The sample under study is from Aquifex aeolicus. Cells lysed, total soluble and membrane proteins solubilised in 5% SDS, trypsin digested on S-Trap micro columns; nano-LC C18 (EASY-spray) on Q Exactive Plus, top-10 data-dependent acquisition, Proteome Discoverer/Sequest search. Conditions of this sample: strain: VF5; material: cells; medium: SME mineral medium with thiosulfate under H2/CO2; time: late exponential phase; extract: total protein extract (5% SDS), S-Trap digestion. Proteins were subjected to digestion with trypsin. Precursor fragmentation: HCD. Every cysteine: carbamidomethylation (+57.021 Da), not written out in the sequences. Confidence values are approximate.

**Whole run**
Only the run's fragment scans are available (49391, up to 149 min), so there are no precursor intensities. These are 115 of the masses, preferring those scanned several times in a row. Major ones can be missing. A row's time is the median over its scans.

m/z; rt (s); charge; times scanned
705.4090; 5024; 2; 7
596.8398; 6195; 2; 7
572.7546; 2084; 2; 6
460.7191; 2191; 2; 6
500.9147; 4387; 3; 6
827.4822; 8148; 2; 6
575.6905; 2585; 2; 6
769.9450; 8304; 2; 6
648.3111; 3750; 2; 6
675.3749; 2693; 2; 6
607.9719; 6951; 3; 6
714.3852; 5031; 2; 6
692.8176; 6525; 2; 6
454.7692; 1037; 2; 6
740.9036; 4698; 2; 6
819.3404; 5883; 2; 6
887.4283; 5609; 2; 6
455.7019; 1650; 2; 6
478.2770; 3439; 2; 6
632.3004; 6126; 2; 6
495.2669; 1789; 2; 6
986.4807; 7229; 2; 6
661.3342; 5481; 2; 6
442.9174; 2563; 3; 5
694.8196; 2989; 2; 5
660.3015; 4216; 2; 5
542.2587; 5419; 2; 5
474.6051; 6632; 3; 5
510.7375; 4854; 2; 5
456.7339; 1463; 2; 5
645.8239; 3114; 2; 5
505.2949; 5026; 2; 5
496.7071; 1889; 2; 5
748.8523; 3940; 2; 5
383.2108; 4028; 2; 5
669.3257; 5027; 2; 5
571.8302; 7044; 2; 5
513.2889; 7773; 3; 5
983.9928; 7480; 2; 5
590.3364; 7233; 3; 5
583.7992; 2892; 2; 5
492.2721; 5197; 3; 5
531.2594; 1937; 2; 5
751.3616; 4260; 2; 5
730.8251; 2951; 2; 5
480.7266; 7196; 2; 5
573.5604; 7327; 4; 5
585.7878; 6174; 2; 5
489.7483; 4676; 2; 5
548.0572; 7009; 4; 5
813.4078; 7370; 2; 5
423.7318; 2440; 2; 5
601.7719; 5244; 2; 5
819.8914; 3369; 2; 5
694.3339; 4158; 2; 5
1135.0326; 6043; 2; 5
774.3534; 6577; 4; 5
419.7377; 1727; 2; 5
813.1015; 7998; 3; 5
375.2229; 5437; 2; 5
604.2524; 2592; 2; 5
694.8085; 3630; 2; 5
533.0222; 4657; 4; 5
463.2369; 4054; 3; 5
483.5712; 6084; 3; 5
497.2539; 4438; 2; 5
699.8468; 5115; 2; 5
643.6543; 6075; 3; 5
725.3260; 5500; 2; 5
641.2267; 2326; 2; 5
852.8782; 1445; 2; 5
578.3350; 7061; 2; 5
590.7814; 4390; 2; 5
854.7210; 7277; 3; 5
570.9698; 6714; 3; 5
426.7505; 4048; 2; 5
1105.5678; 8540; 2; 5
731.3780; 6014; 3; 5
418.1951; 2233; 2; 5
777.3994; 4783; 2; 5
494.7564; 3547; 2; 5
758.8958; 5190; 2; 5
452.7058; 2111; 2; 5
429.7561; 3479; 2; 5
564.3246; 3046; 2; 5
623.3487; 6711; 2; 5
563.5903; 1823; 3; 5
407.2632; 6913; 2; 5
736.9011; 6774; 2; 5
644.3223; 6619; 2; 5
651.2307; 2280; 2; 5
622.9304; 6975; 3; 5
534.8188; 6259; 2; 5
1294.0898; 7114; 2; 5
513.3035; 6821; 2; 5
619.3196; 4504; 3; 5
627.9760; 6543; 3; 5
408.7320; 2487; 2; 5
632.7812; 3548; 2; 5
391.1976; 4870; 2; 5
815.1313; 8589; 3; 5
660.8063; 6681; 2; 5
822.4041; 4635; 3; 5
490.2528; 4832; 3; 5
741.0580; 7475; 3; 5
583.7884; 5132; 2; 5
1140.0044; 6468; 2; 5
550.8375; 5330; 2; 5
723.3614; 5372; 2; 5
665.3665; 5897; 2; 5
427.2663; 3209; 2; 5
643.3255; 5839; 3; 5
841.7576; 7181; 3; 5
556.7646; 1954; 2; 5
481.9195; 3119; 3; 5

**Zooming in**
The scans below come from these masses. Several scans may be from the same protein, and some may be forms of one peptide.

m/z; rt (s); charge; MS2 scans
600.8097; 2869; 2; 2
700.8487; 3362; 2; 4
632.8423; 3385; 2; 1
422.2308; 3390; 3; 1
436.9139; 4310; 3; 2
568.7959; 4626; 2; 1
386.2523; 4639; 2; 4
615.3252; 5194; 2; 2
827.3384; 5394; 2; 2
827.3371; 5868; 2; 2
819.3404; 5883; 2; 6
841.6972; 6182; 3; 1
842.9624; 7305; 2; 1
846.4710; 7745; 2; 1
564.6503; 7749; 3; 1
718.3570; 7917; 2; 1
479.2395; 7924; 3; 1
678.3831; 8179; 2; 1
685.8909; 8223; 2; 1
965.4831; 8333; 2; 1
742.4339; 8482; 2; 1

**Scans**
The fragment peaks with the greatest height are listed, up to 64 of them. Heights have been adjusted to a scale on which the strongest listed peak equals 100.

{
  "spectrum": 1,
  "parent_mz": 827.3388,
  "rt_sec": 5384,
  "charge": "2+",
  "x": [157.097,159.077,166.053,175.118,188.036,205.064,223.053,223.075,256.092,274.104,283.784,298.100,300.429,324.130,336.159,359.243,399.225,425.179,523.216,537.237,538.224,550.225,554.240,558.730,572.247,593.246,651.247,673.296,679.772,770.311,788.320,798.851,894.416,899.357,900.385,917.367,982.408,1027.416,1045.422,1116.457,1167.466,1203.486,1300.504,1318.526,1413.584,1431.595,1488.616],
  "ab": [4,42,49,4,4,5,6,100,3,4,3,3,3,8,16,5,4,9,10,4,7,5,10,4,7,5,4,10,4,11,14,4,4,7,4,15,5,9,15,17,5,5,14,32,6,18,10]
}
Fragment ions:
  166.053 y(1) +M(ox)
  223.075 y(2) +G
  336.159 y(3) +L
  538.224 y(5) +SD
  324.130 b(3) +EGH
  425.179 b(4) +T
  572.247 b(5) +F
  673.296 b(6) +T
  788.320 b(7) +D
  917.367 b(8) +E
  1045.422 b(9) +Q
  523.216 b(9)²⁺
  1116.457 b(10) +A
  558.730 b(10)²⁺
  1203.486 b(11) +S
  1318.526 b(12) +D
  1431.595 b(13) +L
  1488.616 b(14) +G
  205.064 y(2)-H2O
  554.240 b(5)-H2O
  770.311 b(7)-H2O
  899.357 b(8)-H2O
  1027.416 b(9)-H2O
  550.225 b(10)-NH3²⁺
  593.246 b(11)-H2O²⁺
  1300.504 b(12)-H2O
  651.247 b(12)-NH3²⁺
  1413.584 b(13)-H2O
  159.077 a(2)
  256.092 ASD-H2O internal
  274.104 ASD internal
Proposed peptide: EGHTFTDEQASDLGM(ox)
P(correct): 0.99

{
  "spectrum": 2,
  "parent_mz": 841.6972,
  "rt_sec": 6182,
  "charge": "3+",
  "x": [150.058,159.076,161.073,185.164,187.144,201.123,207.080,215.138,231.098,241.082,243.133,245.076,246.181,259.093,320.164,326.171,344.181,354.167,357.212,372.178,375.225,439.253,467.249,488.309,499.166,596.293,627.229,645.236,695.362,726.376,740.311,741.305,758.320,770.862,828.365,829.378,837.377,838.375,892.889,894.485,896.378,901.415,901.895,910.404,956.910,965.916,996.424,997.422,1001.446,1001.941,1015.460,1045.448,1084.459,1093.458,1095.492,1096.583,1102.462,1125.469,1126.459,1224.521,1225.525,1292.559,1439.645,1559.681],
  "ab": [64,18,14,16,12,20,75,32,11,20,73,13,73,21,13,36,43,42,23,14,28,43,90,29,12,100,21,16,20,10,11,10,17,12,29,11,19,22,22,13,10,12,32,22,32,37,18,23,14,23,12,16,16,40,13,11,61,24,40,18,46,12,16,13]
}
Fragment ions:
  150.058 y(1) +M
  207.080 y(2) +G
  320.164 y(3) +L
  259.093 b(2) +EE
  645.236 b(5) +EEQ
  758.320 b(6) +I
  1015.460 b(8) +KE
  837.377 b(14)²⁺
  901.895 b(15)²⁺ +E
  965.916 b(16)²⁺ +Q
  1001.446 b(17)²⁺ +A
  1102.462 b(19)²⁺ +SD
  241.082 b(2)-H2O
  499.166 b(4)-H2O
  627.229 b(5)-H2O
  740.311 b(6)-H2O
  1439.645 b(12)-H2O
  828.365 b(14)-H2O²⁺
  892.889 b(15)-H2O²⁺
  956.910 b(16)-H2O²⁺
  1093.458 b(19)-H2O²⁺
  231.098 a(2)
  1001.941 b(17)²⁺ M+1
Proposed peptide: EEEEQIKEGHTFTDEQASDLGM
P(correct): 0.99

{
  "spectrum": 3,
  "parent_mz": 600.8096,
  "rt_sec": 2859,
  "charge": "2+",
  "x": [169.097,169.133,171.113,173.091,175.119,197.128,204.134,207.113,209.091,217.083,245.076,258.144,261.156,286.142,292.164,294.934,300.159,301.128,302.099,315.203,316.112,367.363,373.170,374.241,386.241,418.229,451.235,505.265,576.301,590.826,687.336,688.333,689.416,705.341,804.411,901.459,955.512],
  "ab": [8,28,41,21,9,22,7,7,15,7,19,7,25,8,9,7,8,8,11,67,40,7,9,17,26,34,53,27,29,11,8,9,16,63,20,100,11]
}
Fragment ions:
  418.229 y(4)
  505.265 y(5) +S
  576.301 y(6) +A
  705.341 y(7) +E
  804.411 y(8) +V
  901.459 y(9) +P
  451.235 y(9)²⁺
  171.113 b(2) +GI
  300.159 b(3) +E
  687.336 y(7)-H2O
  169.133 PV-CO internal
  197.128 PV internal
Proposed peptide: GIEPVEASPSSK
P(correct): 0.99

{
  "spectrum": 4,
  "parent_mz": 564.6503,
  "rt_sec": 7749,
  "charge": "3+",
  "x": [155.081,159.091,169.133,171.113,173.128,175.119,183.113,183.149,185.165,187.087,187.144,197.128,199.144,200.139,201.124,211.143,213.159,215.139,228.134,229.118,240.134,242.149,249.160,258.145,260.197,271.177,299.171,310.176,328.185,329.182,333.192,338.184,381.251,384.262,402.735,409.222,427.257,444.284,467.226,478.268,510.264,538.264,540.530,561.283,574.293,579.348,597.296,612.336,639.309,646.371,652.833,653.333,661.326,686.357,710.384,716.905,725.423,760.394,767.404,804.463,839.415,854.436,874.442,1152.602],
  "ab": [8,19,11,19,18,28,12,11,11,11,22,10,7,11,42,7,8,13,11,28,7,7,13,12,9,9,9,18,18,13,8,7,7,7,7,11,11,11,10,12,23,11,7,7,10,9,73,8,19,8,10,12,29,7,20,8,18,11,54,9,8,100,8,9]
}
Fragment ions:
  175.119 y(1) +R
  338.184 y(2) +Y
  409.222 y(3) +A
  510.264 y(4) +T
  597.296 y(5) +S
  710.384 y(6) +L
  767.404 y(7) +G
  854.436 y(8) +S
  1152.602 y(12)
  229.118 b(2) +EV
  328.185 b(3) +V
  427.257 b(4) +V
  725.423 b(8)
  310.176 b(3)-H2O
  579.348 b(6)-H2O
  201.124 a(2)
  171.113 IG internal
  185.165 VI-CO internal
  199.144 VV internal
  213.159 VI internal
  240.134 GIS-H2O internal
  242.149 IGA internal
  258.145 GIS internal
  299.171 IGAG internal
  329.182 AGIS internal
Proposed peptide: EVVVIGAGISGLSTAYR
P(correct): 0.99

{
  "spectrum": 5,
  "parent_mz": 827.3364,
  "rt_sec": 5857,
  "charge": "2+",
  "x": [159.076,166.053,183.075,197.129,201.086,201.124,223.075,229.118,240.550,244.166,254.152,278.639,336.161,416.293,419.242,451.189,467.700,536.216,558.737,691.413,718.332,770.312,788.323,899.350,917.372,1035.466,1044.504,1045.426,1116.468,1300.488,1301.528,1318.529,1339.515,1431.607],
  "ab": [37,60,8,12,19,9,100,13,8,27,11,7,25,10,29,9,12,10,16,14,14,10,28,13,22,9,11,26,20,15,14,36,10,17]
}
Same precursor as scan 1, but 8 min later. Shared peaks include scan 1's b(9), b(10), b(10)²⁺, b(12), b(13), y(1), y(2) and y(3).
Fragment ions:
  166.053 y(1) +M(ox)
  223.075 y(2) +G
  336.161 y(3) +L
  451.189 y(4) +D
  788.323 b(7)
  917.372 b(8) +E
  1045.426 b(9) +Q
  1116.468 b(10) +A
  558.737 b(10)²⁺
  1318.529 b(12) +SD
  1431.607 b(13) +L
  770.312 b(7)-H2O
  899.350 b(8)-H2O
  159.076 a(2)
  201.124 DL-CO internal
  229.118 DL internal
Proposed peptide: EGHTFTDEQASDLGM(ox)
P(correct): 0.99

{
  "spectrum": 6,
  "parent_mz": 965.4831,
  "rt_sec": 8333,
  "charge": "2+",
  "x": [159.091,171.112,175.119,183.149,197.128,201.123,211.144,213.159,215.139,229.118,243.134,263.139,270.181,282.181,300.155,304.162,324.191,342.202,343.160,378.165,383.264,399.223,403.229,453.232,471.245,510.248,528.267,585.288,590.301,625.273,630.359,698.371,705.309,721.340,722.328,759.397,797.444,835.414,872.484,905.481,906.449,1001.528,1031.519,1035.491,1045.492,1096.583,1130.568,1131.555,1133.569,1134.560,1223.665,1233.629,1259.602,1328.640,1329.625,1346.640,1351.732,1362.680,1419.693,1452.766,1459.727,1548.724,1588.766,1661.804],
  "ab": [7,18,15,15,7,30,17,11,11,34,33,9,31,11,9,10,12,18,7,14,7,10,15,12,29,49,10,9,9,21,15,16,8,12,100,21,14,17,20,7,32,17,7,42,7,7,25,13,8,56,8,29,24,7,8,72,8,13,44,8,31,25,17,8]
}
Fragment ions:
  175.119 y(1) +R
  304.162 y(2) +E
  403.229 y(3) +V
  630.359 y(5) +NI
  759.397 y(6) +E
  872.484 y(7) +I
  1001.528 y(8) +E
  1130.568 y(9) +E
  1259.602 y(10) +E
  1346.640 y(11) +S
  1459.727 y(12) +L
  1588.766 y(13) +E
  229.118 b(2) +EV
  342.202 b(3) +I
  471.245 b(4) +E
  1328.640 y(11)-H2O
  1329.625 y(11)-NH3
  324.191 b(3)-H2O
  453.232 b(4)-H2O
  201.123 a(2)
Proposed peptide: EVIELSEEEIENIVER
P(correct): 0.99

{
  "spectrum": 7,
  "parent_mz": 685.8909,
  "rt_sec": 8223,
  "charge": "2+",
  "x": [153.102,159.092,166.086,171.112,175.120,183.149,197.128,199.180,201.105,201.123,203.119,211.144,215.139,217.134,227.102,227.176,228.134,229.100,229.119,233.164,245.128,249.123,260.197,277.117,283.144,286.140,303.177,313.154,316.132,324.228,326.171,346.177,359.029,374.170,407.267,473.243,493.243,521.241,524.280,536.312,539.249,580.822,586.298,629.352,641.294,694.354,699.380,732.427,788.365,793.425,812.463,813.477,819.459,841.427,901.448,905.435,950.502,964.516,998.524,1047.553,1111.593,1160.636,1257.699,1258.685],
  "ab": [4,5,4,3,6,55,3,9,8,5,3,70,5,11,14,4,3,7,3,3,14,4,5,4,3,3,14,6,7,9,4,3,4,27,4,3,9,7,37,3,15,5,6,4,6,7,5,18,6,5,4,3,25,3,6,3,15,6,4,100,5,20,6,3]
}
Fragment ions:
  260.197 y(2) +LK
  407.267 y(3) +F
  536.312 y(4) +E
  732.427 y(6) +PV
  819.459 y(7) +S
  950.502 y(8) +M
  1047.553 y(9) +P
  524.280 y(9)²⁺
  1160.636 y(10) +L
  580.822 y(10)²⁺
  1257.699 y(11) +P
  629.352 y(11)²⁺
  211.144 b(2) +IP
  324.228 b(3) +L
  964.516 b(9)
  1111.593 b(10) +F
  183.149 a(2)
  197.128 PV internal
  201.105 PM-CO internal
  201.123 VE-CO internal
  229.100 PM internal
  229.119 VE internal
  249.123 EF-CO internal
  277.117 EF internal
  316.132 PMS internal
  326.171 PVE internal
  473.243 PVEF internal
  641.294 PMSPVE internal
Proposed peptide: IPLPMSPVEFLK
P(correct): 0.99

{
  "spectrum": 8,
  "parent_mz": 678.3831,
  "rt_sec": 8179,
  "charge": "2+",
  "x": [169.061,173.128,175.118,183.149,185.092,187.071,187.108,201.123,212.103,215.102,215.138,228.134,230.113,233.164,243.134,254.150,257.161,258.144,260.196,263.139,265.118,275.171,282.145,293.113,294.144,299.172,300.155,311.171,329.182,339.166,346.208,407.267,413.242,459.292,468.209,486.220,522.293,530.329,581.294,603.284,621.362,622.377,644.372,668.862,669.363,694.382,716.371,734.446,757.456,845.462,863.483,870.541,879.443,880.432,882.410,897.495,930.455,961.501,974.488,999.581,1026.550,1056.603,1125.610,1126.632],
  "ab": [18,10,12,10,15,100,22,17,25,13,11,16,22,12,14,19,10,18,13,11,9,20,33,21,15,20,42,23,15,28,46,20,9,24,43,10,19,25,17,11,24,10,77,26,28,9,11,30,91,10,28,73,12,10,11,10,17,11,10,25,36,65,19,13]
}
Fragment ions:
  275.171 y(2) +QK
  346.208 y(3) +A
  459.292 y(4) +L
  530.329 y(5) +A
  644.372 y(6) +N
  757.456 y(7) +I
  870.541 y(8) +L
  999.581 y(9) +E
  1056.603 y(10) +G
  187.071 b(2) +EG
  300.155 b(3) +L
  486.220 b(5) +GE
  257.161 y(2)-H2O
  258.144 y(2)-NH3
  329.182 y(3)-NH3
  169.061 b(2)-H2O
  282.145 b(3)-H2O
  339.166 b(4)-H2O
  468.209 b(5)-H2O
  581.294 b(6)-H2O
  694.382 b(7)-H2O
  215.138 EL-CO internal
  228.134 IN internal
  243.134 EL internal
  299.172 INA internal
  413.242 LGEL internal
Proposed peptide: EGLGELINALAQK
P(correct): 0.99

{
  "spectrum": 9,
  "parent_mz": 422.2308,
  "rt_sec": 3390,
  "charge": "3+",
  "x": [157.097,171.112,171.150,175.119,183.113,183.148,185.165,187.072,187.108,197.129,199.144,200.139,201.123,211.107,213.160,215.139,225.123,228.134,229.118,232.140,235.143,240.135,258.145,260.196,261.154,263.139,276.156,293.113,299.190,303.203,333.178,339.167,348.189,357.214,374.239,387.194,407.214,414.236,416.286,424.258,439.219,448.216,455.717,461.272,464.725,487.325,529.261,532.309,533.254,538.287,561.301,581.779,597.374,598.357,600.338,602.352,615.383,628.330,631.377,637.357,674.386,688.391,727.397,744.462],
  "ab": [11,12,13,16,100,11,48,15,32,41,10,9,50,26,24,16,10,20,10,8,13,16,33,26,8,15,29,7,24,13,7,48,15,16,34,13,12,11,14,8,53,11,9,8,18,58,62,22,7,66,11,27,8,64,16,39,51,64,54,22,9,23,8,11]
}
Fragment ions:
  276.156 y(2) +EK
  439.219 y(3) +Y
  538.287 y(4) +V
  637.357 y(5) +V
  258.145 b(2) +KE
  414.236 b(4) +GV
  529.261 b(5) +D
  628.330 b(6) +V
  727.397 b(7) +V
  211.107 y(3)-H2O²⁺
  240.135 b(2)-H2O
  600.338 a(6)
  461.272 VVVY internal
Proposed peptide: KEGVDVVVYEK
P(correct): 0.99

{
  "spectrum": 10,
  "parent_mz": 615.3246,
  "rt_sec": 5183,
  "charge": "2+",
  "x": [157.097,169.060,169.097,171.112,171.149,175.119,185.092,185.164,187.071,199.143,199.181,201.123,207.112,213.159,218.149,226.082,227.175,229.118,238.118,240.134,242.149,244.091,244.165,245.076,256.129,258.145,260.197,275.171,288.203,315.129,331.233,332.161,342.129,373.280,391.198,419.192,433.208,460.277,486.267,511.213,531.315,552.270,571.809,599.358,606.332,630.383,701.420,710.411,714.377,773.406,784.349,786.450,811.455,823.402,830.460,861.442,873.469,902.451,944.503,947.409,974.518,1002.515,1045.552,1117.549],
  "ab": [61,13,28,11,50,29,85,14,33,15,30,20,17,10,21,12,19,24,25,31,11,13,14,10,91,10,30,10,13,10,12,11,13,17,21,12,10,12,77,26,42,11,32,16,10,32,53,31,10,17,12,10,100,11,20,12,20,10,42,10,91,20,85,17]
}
Fragment ions:
  260.197 y(2) +LK
  373.280 y(3) +L
  710.411 y(6) +SSY
  811.455 y(7) +T
  974.518 y(8) +Y
  1045.552 y(9) +A
  571.809 y(10)²⁺ +P
  185.092 b(2) +SP
  256.129 b(3) +A
  419.192 b(4) +Y
  238.118 b(3)-H2O
  157.097 a(2)
  391.198 a(4)
  332.161 PAY internal
  433.208 PAYT internal
Proposed peptide: SPAYTSSYLLK
P(correct): 0.99

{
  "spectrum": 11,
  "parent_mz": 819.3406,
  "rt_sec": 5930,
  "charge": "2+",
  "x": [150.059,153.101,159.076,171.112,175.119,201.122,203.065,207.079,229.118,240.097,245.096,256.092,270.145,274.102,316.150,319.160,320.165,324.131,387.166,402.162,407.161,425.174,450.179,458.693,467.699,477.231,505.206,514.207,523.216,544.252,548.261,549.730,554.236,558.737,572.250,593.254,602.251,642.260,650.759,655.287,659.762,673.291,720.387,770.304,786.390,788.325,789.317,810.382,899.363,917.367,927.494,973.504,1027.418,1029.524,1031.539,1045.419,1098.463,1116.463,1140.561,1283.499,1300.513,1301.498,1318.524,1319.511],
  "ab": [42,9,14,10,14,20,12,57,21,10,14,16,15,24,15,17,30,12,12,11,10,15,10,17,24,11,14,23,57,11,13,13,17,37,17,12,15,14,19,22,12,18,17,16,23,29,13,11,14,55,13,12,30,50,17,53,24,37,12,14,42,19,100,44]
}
Relative to scan 5, this peptide measures about 15.99 Da lighter. The peaks in common include that scan's b(7), b(8), b(9), b(10), b(10)²⁺ and b(12). Moved by the same mass: scan 5's y(1) to 150.059, y(2) to 207.079, y(3) to 320.165.
Fragment ions:
  150.059 y(1) +M
  207.079 y(2) +G
  320.165 y(3) +L
  593.254 y(6) +ASD
  324.131 b(3) +EGH
  425.174 b(4) +T
  572.250 b(5) +F
  673.291 b(6) +T
  788.325 b(7) +D
  917.367 b(8) +E
  1045.419 b(9) +Q
  523.216 b(9)²⁺
  1116.463 b(10) +A
  558.737 b(10)²⁺
  602.251 b(11)²⁺ +S
  1318.524 b(12) +D
  659.762 b(12)²⁺
  554.236 b(5)-H2O
  655.287 b(6)-H2O
  770.304 b(7)-H2O
  899.363 b(8)-H2O
  450.179 b(8)-H2O²⁺
  1027.418 b(9)-H2O
  514.207 b(9)-H2O²⁺
  1098.463 b(10)-H2O
  549.730 b(10)-H2O²⁺
  1300.513 b(12)-H2O
  1301.498 b(12)-NH3
  650.759 b(12)-H2O²⁺
  159.076 a(2)
  544.252 a(5)
  171.112 LG internal
  201.122 DL-CO internal
  203.065 SD internal
  229.118 DL internal
  256.092 ASD-H2O internal
  274.102 ASD internal
  316.150 SDL internal
  402.162 QASD internal
Proposed peptide: EGHTFTDEQASDLGM
P(correct): 0.99

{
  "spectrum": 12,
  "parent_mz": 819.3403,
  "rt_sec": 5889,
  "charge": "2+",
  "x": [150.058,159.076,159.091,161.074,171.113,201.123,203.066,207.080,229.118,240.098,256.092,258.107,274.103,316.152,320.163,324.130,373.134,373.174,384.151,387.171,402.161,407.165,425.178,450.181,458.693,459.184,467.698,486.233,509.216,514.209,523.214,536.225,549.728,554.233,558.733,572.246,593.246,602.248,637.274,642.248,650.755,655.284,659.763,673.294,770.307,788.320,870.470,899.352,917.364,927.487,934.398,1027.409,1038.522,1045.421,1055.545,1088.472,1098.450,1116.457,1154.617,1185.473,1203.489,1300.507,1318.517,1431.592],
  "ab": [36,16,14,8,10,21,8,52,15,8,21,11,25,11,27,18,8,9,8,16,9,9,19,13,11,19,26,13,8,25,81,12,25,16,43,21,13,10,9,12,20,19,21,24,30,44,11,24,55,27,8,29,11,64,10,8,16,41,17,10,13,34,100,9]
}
Same precursor as scan 11. Shared peaks include that scan's b(10), b(10)²⁺, b(11)²⁺, b(12), b(12)²⁺, y(1), y(2) and y(3).
Fragment ions:
  150.058 y(1) +M
  207.080 y(2) +G
  320.163 y(3) +L
  324.130 b(3) +EGH
  425.178 b(4) +T
  572.246 b(5) +F
  673.294 b(6) +T
  788.320 b(7) +D
  917.364 b(8) +E
  459.184 b(8)²⁺
  1045.421 b(9) +Q
  523.214 b(9)²⁺
  1116.457 b(10) +A
  558.733 b(10)²⁺
  1203.489 b(11) +S
  602.248 b(11)²⁺
  1318.517 b(12) +D
  659.763 b(12)²⁺
  1431.592 b(13) +L
  407.165 b(4)-H2O
  554.233 b(5)-H2O
  655.284 b(6)-H2O
  770.307 b(7)-H2O
  899.352 b(8)-H2O
  450.181 b(8)-H2O²⁺
  1027.409 b(9)-H2O
  514.209 b(9)-H2O²⁺
  1098.450 b(10)-H2O
  549.728 b(10)-H2O²⁺
  1185.473 b(11)-H2O
  593.246 b(11)-H2O²⁺
  1300.507 b(12)-H2O
  650.755 b(12)-H2O²⁺
  159.076 a(2)
  171.113 LG internal
  201.123 DL-CO internal
  203.066 SD internal
  229.118 DL internal
  240.098 EQ-H2O internal
  256.092 ASD-H2O internal
  258.107 EQ internal
  274.103 ASD internal
  316.152 SDL internal
  373.134 DEQ internal
  373.174 SDLG internal
  402.161 QASD internal
Proposed peptide: EGHTFTDEQASDLGM
P(correct): 0.99

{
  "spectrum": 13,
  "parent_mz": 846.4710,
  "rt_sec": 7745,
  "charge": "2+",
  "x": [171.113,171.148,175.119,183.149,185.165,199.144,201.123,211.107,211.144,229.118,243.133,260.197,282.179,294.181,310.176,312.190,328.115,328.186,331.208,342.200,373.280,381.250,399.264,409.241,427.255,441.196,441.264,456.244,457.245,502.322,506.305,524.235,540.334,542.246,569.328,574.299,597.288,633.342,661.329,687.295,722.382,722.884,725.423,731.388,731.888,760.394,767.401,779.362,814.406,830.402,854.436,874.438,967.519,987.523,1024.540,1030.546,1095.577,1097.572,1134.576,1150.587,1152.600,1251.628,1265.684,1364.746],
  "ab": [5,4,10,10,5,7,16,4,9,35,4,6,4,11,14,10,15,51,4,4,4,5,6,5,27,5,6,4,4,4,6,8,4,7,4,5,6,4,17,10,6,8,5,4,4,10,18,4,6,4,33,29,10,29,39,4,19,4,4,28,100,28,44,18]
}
The same neutral mass as scan 4, in a different charge state and at about the same time. The peaks in common include that scan's b(2), b(3), b(4), b(8), y(1), y(7), y(8) and y(12).
Fragment ions:
  175.119 y(1) +R
  767.401 y(7)
  854.436 y(8) +S
  967.519 y(9) +I
  1024.540 y(10) +G
  1095.577 y(11) +A
  1152.600 y(12) +G
  1265.684 y(13) +I
  633.342 y(13)²⁺
  1364.746 y(14) +V
  229.118 b(2) +EV
  328.186 b(3) +V
  427.255 b(4) +V
  540.334 b(5) +I
  725.423 b(8) +GAG
  211.107 b(2)-H2O
  310.176 b(3)-H2O
  409.241 b(4)-H2O
  201.123 a(2)
  171.113 IG internal
  171.148 VV-CO internal
  199.144 VV internal
Proposed peptide: EVVVIGAGISGLSTAYR
P(correct): 0.99
Probably mixed in: DDPLTYLNVSNEGVR [z=2] - b(3) 328.115, y(3) 331.208, b(4) 441.196, b(5) 542.246, y(6) 661.329, y(7) 760.394, y(8) 874.438, y(9) 987.523, y(10) 1150.587, y(11) 1251.628

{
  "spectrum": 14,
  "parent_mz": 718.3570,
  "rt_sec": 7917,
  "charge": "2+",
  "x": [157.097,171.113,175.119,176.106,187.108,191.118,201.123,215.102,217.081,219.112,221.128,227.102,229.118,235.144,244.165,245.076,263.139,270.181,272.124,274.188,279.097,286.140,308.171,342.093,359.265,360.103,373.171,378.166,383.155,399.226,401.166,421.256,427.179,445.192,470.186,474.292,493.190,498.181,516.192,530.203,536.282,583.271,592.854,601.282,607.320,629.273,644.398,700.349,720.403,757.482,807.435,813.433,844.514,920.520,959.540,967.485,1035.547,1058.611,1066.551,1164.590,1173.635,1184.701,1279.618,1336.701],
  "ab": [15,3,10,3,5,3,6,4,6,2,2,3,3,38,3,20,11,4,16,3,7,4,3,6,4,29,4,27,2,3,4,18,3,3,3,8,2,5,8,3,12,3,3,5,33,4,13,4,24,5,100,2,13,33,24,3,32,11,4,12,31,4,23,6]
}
Fragment ions:
  175.119 y(1) +R
  274.188 y(2) +V
  421.256 y(3) +F
  536.282 y(4) +D
  607.320 y(5) +A
  720.403 y(6) +I
  807.435 y(7) +S
  920.520 y(8) +I
  1035.547 y(9) +D
  1164.590 y(10) +E
  1279.618 y(11) +D
  157.097 b(2) +GV
  272.124 b(3) +D
  401.166 b(4) +E
  516.192 b(5) +D
  629.273 b(6) +I
  383.155 b(4)-H2O
  498.181 b(5)-H2O
  373.171 a(4)
  601.282 a(6)
  187.108 VD-CO internal
  201.123 IS internal
  215.102 VD internal
  217.081 DE-CO internal
  229.118 DI internal
  245.076 DE internal
  342.093 DED-H2O internal
  360.103 DED internal
  445.192 EDIS internal
Proposed peptide: GVDEDISIADFVR
P(correct): 0.99
Probably mixed in: VYDVDSLGIDLVK [z=2] - b(2) 263.139, y(3) 359.265, b(3) 378.166, y(4) 474.292, y(6) 644.398, y(7) 757.482, y(8) 844.514, y(9) 959.540, y(10) 1058.611, y(11) 1173.635, y(12) 1336.701

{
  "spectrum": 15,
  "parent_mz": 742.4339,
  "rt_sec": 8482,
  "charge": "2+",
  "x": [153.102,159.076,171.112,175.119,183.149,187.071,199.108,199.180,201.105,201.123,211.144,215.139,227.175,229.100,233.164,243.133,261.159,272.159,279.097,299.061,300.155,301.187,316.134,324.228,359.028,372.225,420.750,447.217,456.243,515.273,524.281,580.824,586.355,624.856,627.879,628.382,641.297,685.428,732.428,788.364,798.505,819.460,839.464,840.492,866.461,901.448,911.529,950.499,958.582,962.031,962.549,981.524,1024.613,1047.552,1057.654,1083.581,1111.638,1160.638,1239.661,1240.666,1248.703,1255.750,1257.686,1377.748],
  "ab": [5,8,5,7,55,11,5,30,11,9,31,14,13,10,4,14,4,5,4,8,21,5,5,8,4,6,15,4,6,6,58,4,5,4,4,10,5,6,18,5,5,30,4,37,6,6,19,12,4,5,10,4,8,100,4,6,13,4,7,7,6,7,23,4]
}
Against scan 7, this peptide measures about 113.09 Da heavier. Shared peaks include that scan's y(6), y(7), y(8), y(9), y(9)²⁺, y(10), y(10)²⁺ and y(11). Shifted by that mass: scan 7's b(2) to 324.228 (b(3) here).
Fragment ions:
  732.428 y(6)
  819.460 y(7) +S
  950.499 y(8) +M
  1047.552 y(9) +P
  524.281 y(9)²⁺
  1160.638 y(10) +L
  580.824 y(10)²⁺
  1257.686 y(11) +P
  227.175 b(2) +LI
  324.228 b(3) +P
  515.273 y(9)-H2O²⁺
  1240.666 y(11)-NH3
  199.180 a(2)
  183.149 IP-CO internal
  201.105 PM-CO internal
  211.144 IP internal
  229.100 PM internal
  233.164 FL-CO internal
  261.159 FL internal
  316.134 PMS internal
  641.297 PMSPVE internal
Proposed peptide: LIPLPMSPVEFLK
P(correct): 0.99

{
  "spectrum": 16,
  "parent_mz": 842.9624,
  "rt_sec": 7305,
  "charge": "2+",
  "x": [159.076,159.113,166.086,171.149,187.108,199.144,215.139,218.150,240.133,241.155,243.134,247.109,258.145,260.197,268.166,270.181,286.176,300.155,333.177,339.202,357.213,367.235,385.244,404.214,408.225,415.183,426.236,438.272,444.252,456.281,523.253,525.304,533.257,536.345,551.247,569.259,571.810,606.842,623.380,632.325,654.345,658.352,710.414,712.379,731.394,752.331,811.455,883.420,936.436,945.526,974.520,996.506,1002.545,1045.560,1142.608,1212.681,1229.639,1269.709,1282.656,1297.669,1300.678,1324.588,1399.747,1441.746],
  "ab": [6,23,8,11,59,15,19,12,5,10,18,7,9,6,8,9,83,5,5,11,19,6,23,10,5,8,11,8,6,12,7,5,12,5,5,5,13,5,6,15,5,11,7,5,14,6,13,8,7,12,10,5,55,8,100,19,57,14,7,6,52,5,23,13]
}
Relative to scan 10, this peptide measures about 455.28 Da heavier. Shared peaks include scan 10's y(2), y(6), y(7), y(8), y(9) and y(10)²⁺.
Fragment ions:
  260.197 y(2) +LK
  536.345 y(4) +YL
  623.380 y(5) +S
  710.414 y(6) +S
  811.455 y(7) +T
  974.520 y(8) +Y
  1045.560 y(9) +A
  1142.608 y(10) +P
  571.810 y(10)²⁺
  1229.639 y(11) +S
  1300.678 y(12) +A
  1399.747 y(13) +V
  187.108 b(2) +SV
  286.176 b(3) +V
  385.244 b(4) +V
  456.281 b(5) +A
  1282.656 y(12)-H2O
  268.166 b(3)-H2O
  367.235 b(4)-H2O
  438.272 b(5)-H2O
  525.304 b(6)-H2O
  159.113 a(2)
  159.076 AS internal
  171.149 VV-CO internal
  199.144 VV internal
  240.133 VAS-H2O internal
  258.145 VAS internal
  270.181 VVA internal
  357.213 VVAS internal
Proposed peptide: SVVVASPAYTSSYLLK
P(correct): 0.99
Probably mixed in: IEGDGPIGTIVVEADAK [z=2] - y(2) 218.150, b(2) 243.134, b(3) 300.155, y(3) 333.177, y(4) 404.214, b(4) 415.183, y(5) 533.257, b(6) 569.259, y(6) 632.325, y(7) 731.394, y(9) 945.526, y(10) 1002.545, y(12) 1212.681, y(13) 1269.709, y(15) 1441.746

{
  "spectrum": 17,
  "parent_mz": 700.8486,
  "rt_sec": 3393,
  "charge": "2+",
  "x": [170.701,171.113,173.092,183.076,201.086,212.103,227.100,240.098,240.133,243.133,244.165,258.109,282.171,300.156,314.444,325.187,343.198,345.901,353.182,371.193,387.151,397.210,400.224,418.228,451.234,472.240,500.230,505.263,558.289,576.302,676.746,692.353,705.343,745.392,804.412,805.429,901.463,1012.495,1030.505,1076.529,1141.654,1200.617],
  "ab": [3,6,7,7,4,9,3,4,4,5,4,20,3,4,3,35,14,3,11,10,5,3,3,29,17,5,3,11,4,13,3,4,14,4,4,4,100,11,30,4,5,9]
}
Compared with scan 3, this peptide measures about 200.08 Da heavier. Recurring here: scan 3's y(4), y(5), y(6), y(7), y(8), y(9) and y(9)²⁺. Shifted by that mass: that scan's b(2) to 371.193 (b(4) here), b(3) to 500.230 (b(5) here).
Fragment ions:
  418.228 y(4)
  505.263 y(5) +S
  576.302 y(6) +A
  705.343 y(7) +E
  804.412 y(8) +V
  901.463 y(9) +P
  451.234 y(9)²⁺
  1030.505 y(10) +E
  1200.617 y(12) +GI
  201.086 b(2) +EA
  258.109 b(3) +G
  371.193 b(4) +I
  500.230 b(5) +E
  400.224 y(4)-H2O
  558.289 y(6)-H2O
  1012.495 y(10)-H2O
  183.076 b(2)-H2O
  240.098 b(3)-H2O
  353.182 b(4)-H2O
  173.092 a(2)
  343.198 a(4)
  472.240 a(5)
  171.113 GI internal
  243.133 IE internal
  300.156 GIE internal
  397.210 GIEP internal
Proposed peptide: EAGIEPVEASPSSK
P(correct): 0.99

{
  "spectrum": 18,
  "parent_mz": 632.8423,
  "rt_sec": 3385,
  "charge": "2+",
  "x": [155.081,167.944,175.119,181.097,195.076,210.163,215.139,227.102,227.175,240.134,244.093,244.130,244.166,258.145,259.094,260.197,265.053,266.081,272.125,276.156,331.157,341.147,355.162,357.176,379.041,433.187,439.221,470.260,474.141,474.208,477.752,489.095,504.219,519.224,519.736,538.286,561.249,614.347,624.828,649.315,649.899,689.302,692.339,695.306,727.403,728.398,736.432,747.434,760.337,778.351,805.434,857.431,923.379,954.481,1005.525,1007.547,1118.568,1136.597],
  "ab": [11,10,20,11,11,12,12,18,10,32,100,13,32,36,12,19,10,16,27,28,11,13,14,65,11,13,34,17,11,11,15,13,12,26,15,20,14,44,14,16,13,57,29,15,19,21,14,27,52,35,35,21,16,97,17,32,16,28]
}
The same neutral mass as scan 9, in a different charge state and at about the same time. Recurring here: that scan's b(2), b(7), y(2), y(3) and y(4).
Fragment ions:
  276.156 y(2) +EK
  439.221 y(3) +Y
  538.286 y(4) +V
  736.432 y(6) +VV
  1007.547 y(9) +GVD
  1136.597 y(10) +E
  258.145 b(2) +KE
  727.403 b(7)
  1118.568 b(10) +VYE
  240.134 b(2)-H2O
Proposed peptide: KEGVDVVVYEK
P(correct): 0.99

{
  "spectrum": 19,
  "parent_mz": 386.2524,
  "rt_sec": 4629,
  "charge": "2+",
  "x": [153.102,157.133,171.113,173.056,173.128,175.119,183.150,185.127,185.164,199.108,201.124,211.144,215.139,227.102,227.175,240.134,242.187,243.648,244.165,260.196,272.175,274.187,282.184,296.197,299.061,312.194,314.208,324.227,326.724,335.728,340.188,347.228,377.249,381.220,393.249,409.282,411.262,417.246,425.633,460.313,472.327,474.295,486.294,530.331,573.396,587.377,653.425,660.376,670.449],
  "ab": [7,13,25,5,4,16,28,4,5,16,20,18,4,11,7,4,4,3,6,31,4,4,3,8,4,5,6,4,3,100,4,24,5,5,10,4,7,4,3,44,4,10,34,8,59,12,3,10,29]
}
Fragment ions:
  260.196 y(2) +LK
  347.228 y(3) +S
  460.313 y(4) +L
  573.396 y(5) +L
  670.449 y(6) +P
  335.728 y(6)²⁺
  199.108 b(2) +TP
  312.194 b(3) +L
  242.187 y(2)-H2O
  653.425 y(6)-NH3
  326.724 y(6)-H2O²⁺
  171.113 a(2)
  377.249 parent-H2O²⁺
  173.128 LS-CO internal
  183.150 PL-CO internal
  201.124 LS internal
  211.144 PL internal
  227.175 LL internal
  296.197 LLS-H2O internal
  314.208 LLS internal
  324.227 PLL internal
  411.262 PLLS internal
Proposed peptide: TPLLSLK
P(correct): 0.99

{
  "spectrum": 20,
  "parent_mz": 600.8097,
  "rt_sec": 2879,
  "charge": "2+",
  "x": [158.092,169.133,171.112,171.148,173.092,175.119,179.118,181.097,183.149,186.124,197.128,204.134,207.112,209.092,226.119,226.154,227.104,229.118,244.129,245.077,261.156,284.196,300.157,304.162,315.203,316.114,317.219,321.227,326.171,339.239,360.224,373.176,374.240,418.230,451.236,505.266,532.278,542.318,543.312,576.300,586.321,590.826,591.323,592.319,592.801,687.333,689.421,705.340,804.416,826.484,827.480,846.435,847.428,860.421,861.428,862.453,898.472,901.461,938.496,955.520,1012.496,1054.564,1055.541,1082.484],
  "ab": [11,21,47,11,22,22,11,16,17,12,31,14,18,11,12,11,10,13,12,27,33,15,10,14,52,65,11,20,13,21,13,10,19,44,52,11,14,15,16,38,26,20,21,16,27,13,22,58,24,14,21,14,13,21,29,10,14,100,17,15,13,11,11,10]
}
Same precursor as scan 3 and at about the same time. The peaks in common include scan 3's b(3), y(4), y(5), y(6), y(7), y(8), y(9) and y(9)²⁺.
Fragment ions:
  418.230 y(4)
  505.266 y(5) +S
  576.300 y(6) +A
  705.340 y(7) +E
  804.416 y(8) +V
  901.461 y(9) +P
  451.236 y(9)²⁺
  171.112 b(2) +GI
  300.157 b(3) +E
  687.333 y(7)-H2O
  1012.496 y(10)-H2O
  326.171 EPV internal
Proposed peptide: GIEPVEASPSSK
P(correct): 0.99

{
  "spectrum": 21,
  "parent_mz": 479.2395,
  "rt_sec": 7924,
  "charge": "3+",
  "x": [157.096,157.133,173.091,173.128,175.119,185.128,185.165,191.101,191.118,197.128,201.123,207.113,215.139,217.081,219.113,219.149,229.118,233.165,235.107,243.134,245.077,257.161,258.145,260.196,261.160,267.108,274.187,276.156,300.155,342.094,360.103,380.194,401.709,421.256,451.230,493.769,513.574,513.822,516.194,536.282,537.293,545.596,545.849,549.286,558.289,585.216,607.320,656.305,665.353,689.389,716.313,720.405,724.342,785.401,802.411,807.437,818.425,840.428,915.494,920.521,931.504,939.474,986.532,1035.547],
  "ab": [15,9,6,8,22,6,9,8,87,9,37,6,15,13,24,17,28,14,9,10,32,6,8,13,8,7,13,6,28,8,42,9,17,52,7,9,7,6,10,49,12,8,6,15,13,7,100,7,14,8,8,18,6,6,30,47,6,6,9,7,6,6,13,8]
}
The same neutral mass as scan 14, at another charge and at about the same time. The peaks in common include scan 14's y(2), y(3), y(4), y(5), y(6), y(7), y(8) and y(9).
Fragment ions:
  175.119 y(1) +R
  274.187 y(2) +V
  421.256 y(3) +F
  536.282 y(4) +D
  607.320 y(5) +A
  720.405 y(6) +I
  807.437 y(7) +S
  920.521 y(8) +I
  1035.547 y(9) +D
  157.096 b(2) +GV
  516.194 b(5) +DED
  716.313 b(7) +IS
  257.161 y(2)-NH3
  300.155 IAD internal
  342.094 DED-H2O internal
  360.103 DED internal
Proposed peptide: GVDEDISIADFVR
P(correct): 0.99

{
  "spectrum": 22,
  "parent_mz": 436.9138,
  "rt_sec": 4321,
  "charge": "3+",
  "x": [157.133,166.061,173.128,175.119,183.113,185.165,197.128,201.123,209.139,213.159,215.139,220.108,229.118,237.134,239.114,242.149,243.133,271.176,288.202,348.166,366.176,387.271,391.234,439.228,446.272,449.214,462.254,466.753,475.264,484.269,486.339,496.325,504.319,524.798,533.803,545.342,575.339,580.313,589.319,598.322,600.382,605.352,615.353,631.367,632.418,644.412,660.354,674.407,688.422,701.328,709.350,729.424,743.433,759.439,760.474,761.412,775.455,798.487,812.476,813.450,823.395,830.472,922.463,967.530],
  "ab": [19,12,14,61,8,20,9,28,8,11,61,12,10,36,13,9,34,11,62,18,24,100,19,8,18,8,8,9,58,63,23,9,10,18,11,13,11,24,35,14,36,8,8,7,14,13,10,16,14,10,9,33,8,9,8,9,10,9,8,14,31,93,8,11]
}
Fragment ions:
  175.119 y(1) +R
  288.202 y(2) +L
  387.271 y(3) +V
  486.339 y(4) +V
  600.382 y(5) +N
  729.424 y(6) +E
  830.472 y(7) +T
  967.530 y(8) +H
  484.269 y(8)²⁺
  533.803 y(9)²⁺ +V
  598.322 y(10)²⁺ +E
  243.133 b(2) +LE
  580.313 b(5) +VHT
  709.350 b(6) +E
  823.395 b(7) +N
  922.463 b(8) +V
  271.176 y(2)-NH3
  813.450 y(7)-NH3
  475.264 y(8)-H2O²⁺
  524.798 y(9)-H2O²⁺
  589.319 y(10)-H2O²⁺
  215.139 a(2)
  185.165 VL-CO internal
  201.123 EV-CO internal
  209.139 VH-CO internal
  213.159 VL internal
  229.118 EV internal
  237.134 VH internal
  239.114 HT internal
  348.166 EVH-H2O internal
  366.176 EVH internal
Proposed peptide: LEVHTENVVLR
P(correct): 0.99

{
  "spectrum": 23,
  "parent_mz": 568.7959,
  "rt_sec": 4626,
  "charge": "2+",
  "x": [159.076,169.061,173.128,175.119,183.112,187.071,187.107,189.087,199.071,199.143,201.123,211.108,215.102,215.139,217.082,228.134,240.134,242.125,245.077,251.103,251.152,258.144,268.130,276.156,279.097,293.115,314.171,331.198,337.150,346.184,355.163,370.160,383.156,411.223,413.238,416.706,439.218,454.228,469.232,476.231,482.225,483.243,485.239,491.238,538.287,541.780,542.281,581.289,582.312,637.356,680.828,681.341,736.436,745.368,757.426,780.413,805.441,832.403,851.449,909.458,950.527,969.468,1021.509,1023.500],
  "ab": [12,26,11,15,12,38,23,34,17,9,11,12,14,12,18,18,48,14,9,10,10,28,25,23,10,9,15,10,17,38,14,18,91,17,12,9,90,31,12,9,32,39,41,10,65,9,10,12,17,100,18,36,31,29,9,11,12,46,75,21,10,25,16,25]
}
Relative to scan 18, this peptide measures about 128.09 Da lighter. Recurring here: that scan's y(2), y(3) and y(4).
Fragment ions:
  276.156 y(2) +EK
  439.218 y(3) +Y
  538.287 y(4) +V
  637.356 y(5) +V
  851.449 y(7) +DV
  950.527 y(8) +V
  187.071 b(2) +EG
  169.061 b(2)-H2O
  268.130 b(3)-H2O
  383.156 b(4)-H2O
  482.225 b(5)-H2O
  581.289 b(6)-H2O
  159.076 a(2)
  258.144 a(3)
  187.107 VD-CO internal
  199.143 VV internal
  215.102 VD internal
  293.115 YE internal
  314.171 VDV internal
  413.238 VDVV internal
Proposed peptide: EGVDVVVYEK
P(correct): 0.99

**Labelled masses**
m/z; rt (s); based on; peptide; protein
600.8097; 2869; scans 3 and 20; GIEPVEASPSSK; hemG
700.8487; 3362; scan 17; EAGIEPVEASPSSK; hemG
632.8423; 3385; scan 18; KEGVDVVVYEK; hemG
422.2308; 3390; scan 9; KEGVDVVVYEK; hemG
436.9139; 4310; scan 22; LEVHTENVVLR; hemG
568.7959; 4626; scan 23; EGVDVVVYEK; hemG
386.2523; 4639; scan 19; TPLLSLK; hemG
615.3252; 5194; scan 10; SPAYTSSYLLK; hemG
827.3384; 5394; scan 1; EGHTFTDEQASDLGM(ox); sucC1
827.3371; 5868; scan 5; EGHTFTDEQASDLGM(ox); sucC1
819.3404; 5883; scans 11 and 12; EGHTFTDEQASDLGM; sucC1
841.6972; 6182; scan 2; EEEEQIKEGHTFTDEQASDLGM; sucC1
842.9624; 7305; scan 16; SVVVASPAYTSSYLLK; hemG
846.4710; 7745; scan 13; EVVVIGAGISGLSTAYR; hemG
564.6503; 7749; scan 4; EVVVIGAGISGLSTAYR; hemG
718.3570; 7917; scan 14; GVDEDISIADFVR; hemG
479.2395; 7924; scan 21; GVDEDISIADFVR; hemG
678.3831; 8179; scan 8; EGLGELINALAQK; hemG
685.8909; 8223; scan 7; IPLPMSPVEFLK; hemG
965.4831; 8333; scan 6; EVIELSEEEIENIVER; hemG
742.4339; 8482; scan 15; LIPLPMSPVEFLK; hemG

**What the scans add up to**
- Scans 1, 2, 5, 11 and 12: 2 peptides of Succinyl-CoA ligase beta subunit (sucC1, O67330). These scans cover residues 415-436 of its 436 residues.
- Scans 3, 4, 6, 7, 8, 9, 10, 13, 14, 15, 16, 17, 18, 19, 20, 21, 22 and 23: 14 peptides of Coproporphyrinogen III oxidase (hemG, O67814). These scans cover residues 5-21, 24-34, 71-84, 94-113, 126-138, 205-228, 249-264 and 340-355 of its 436 residues.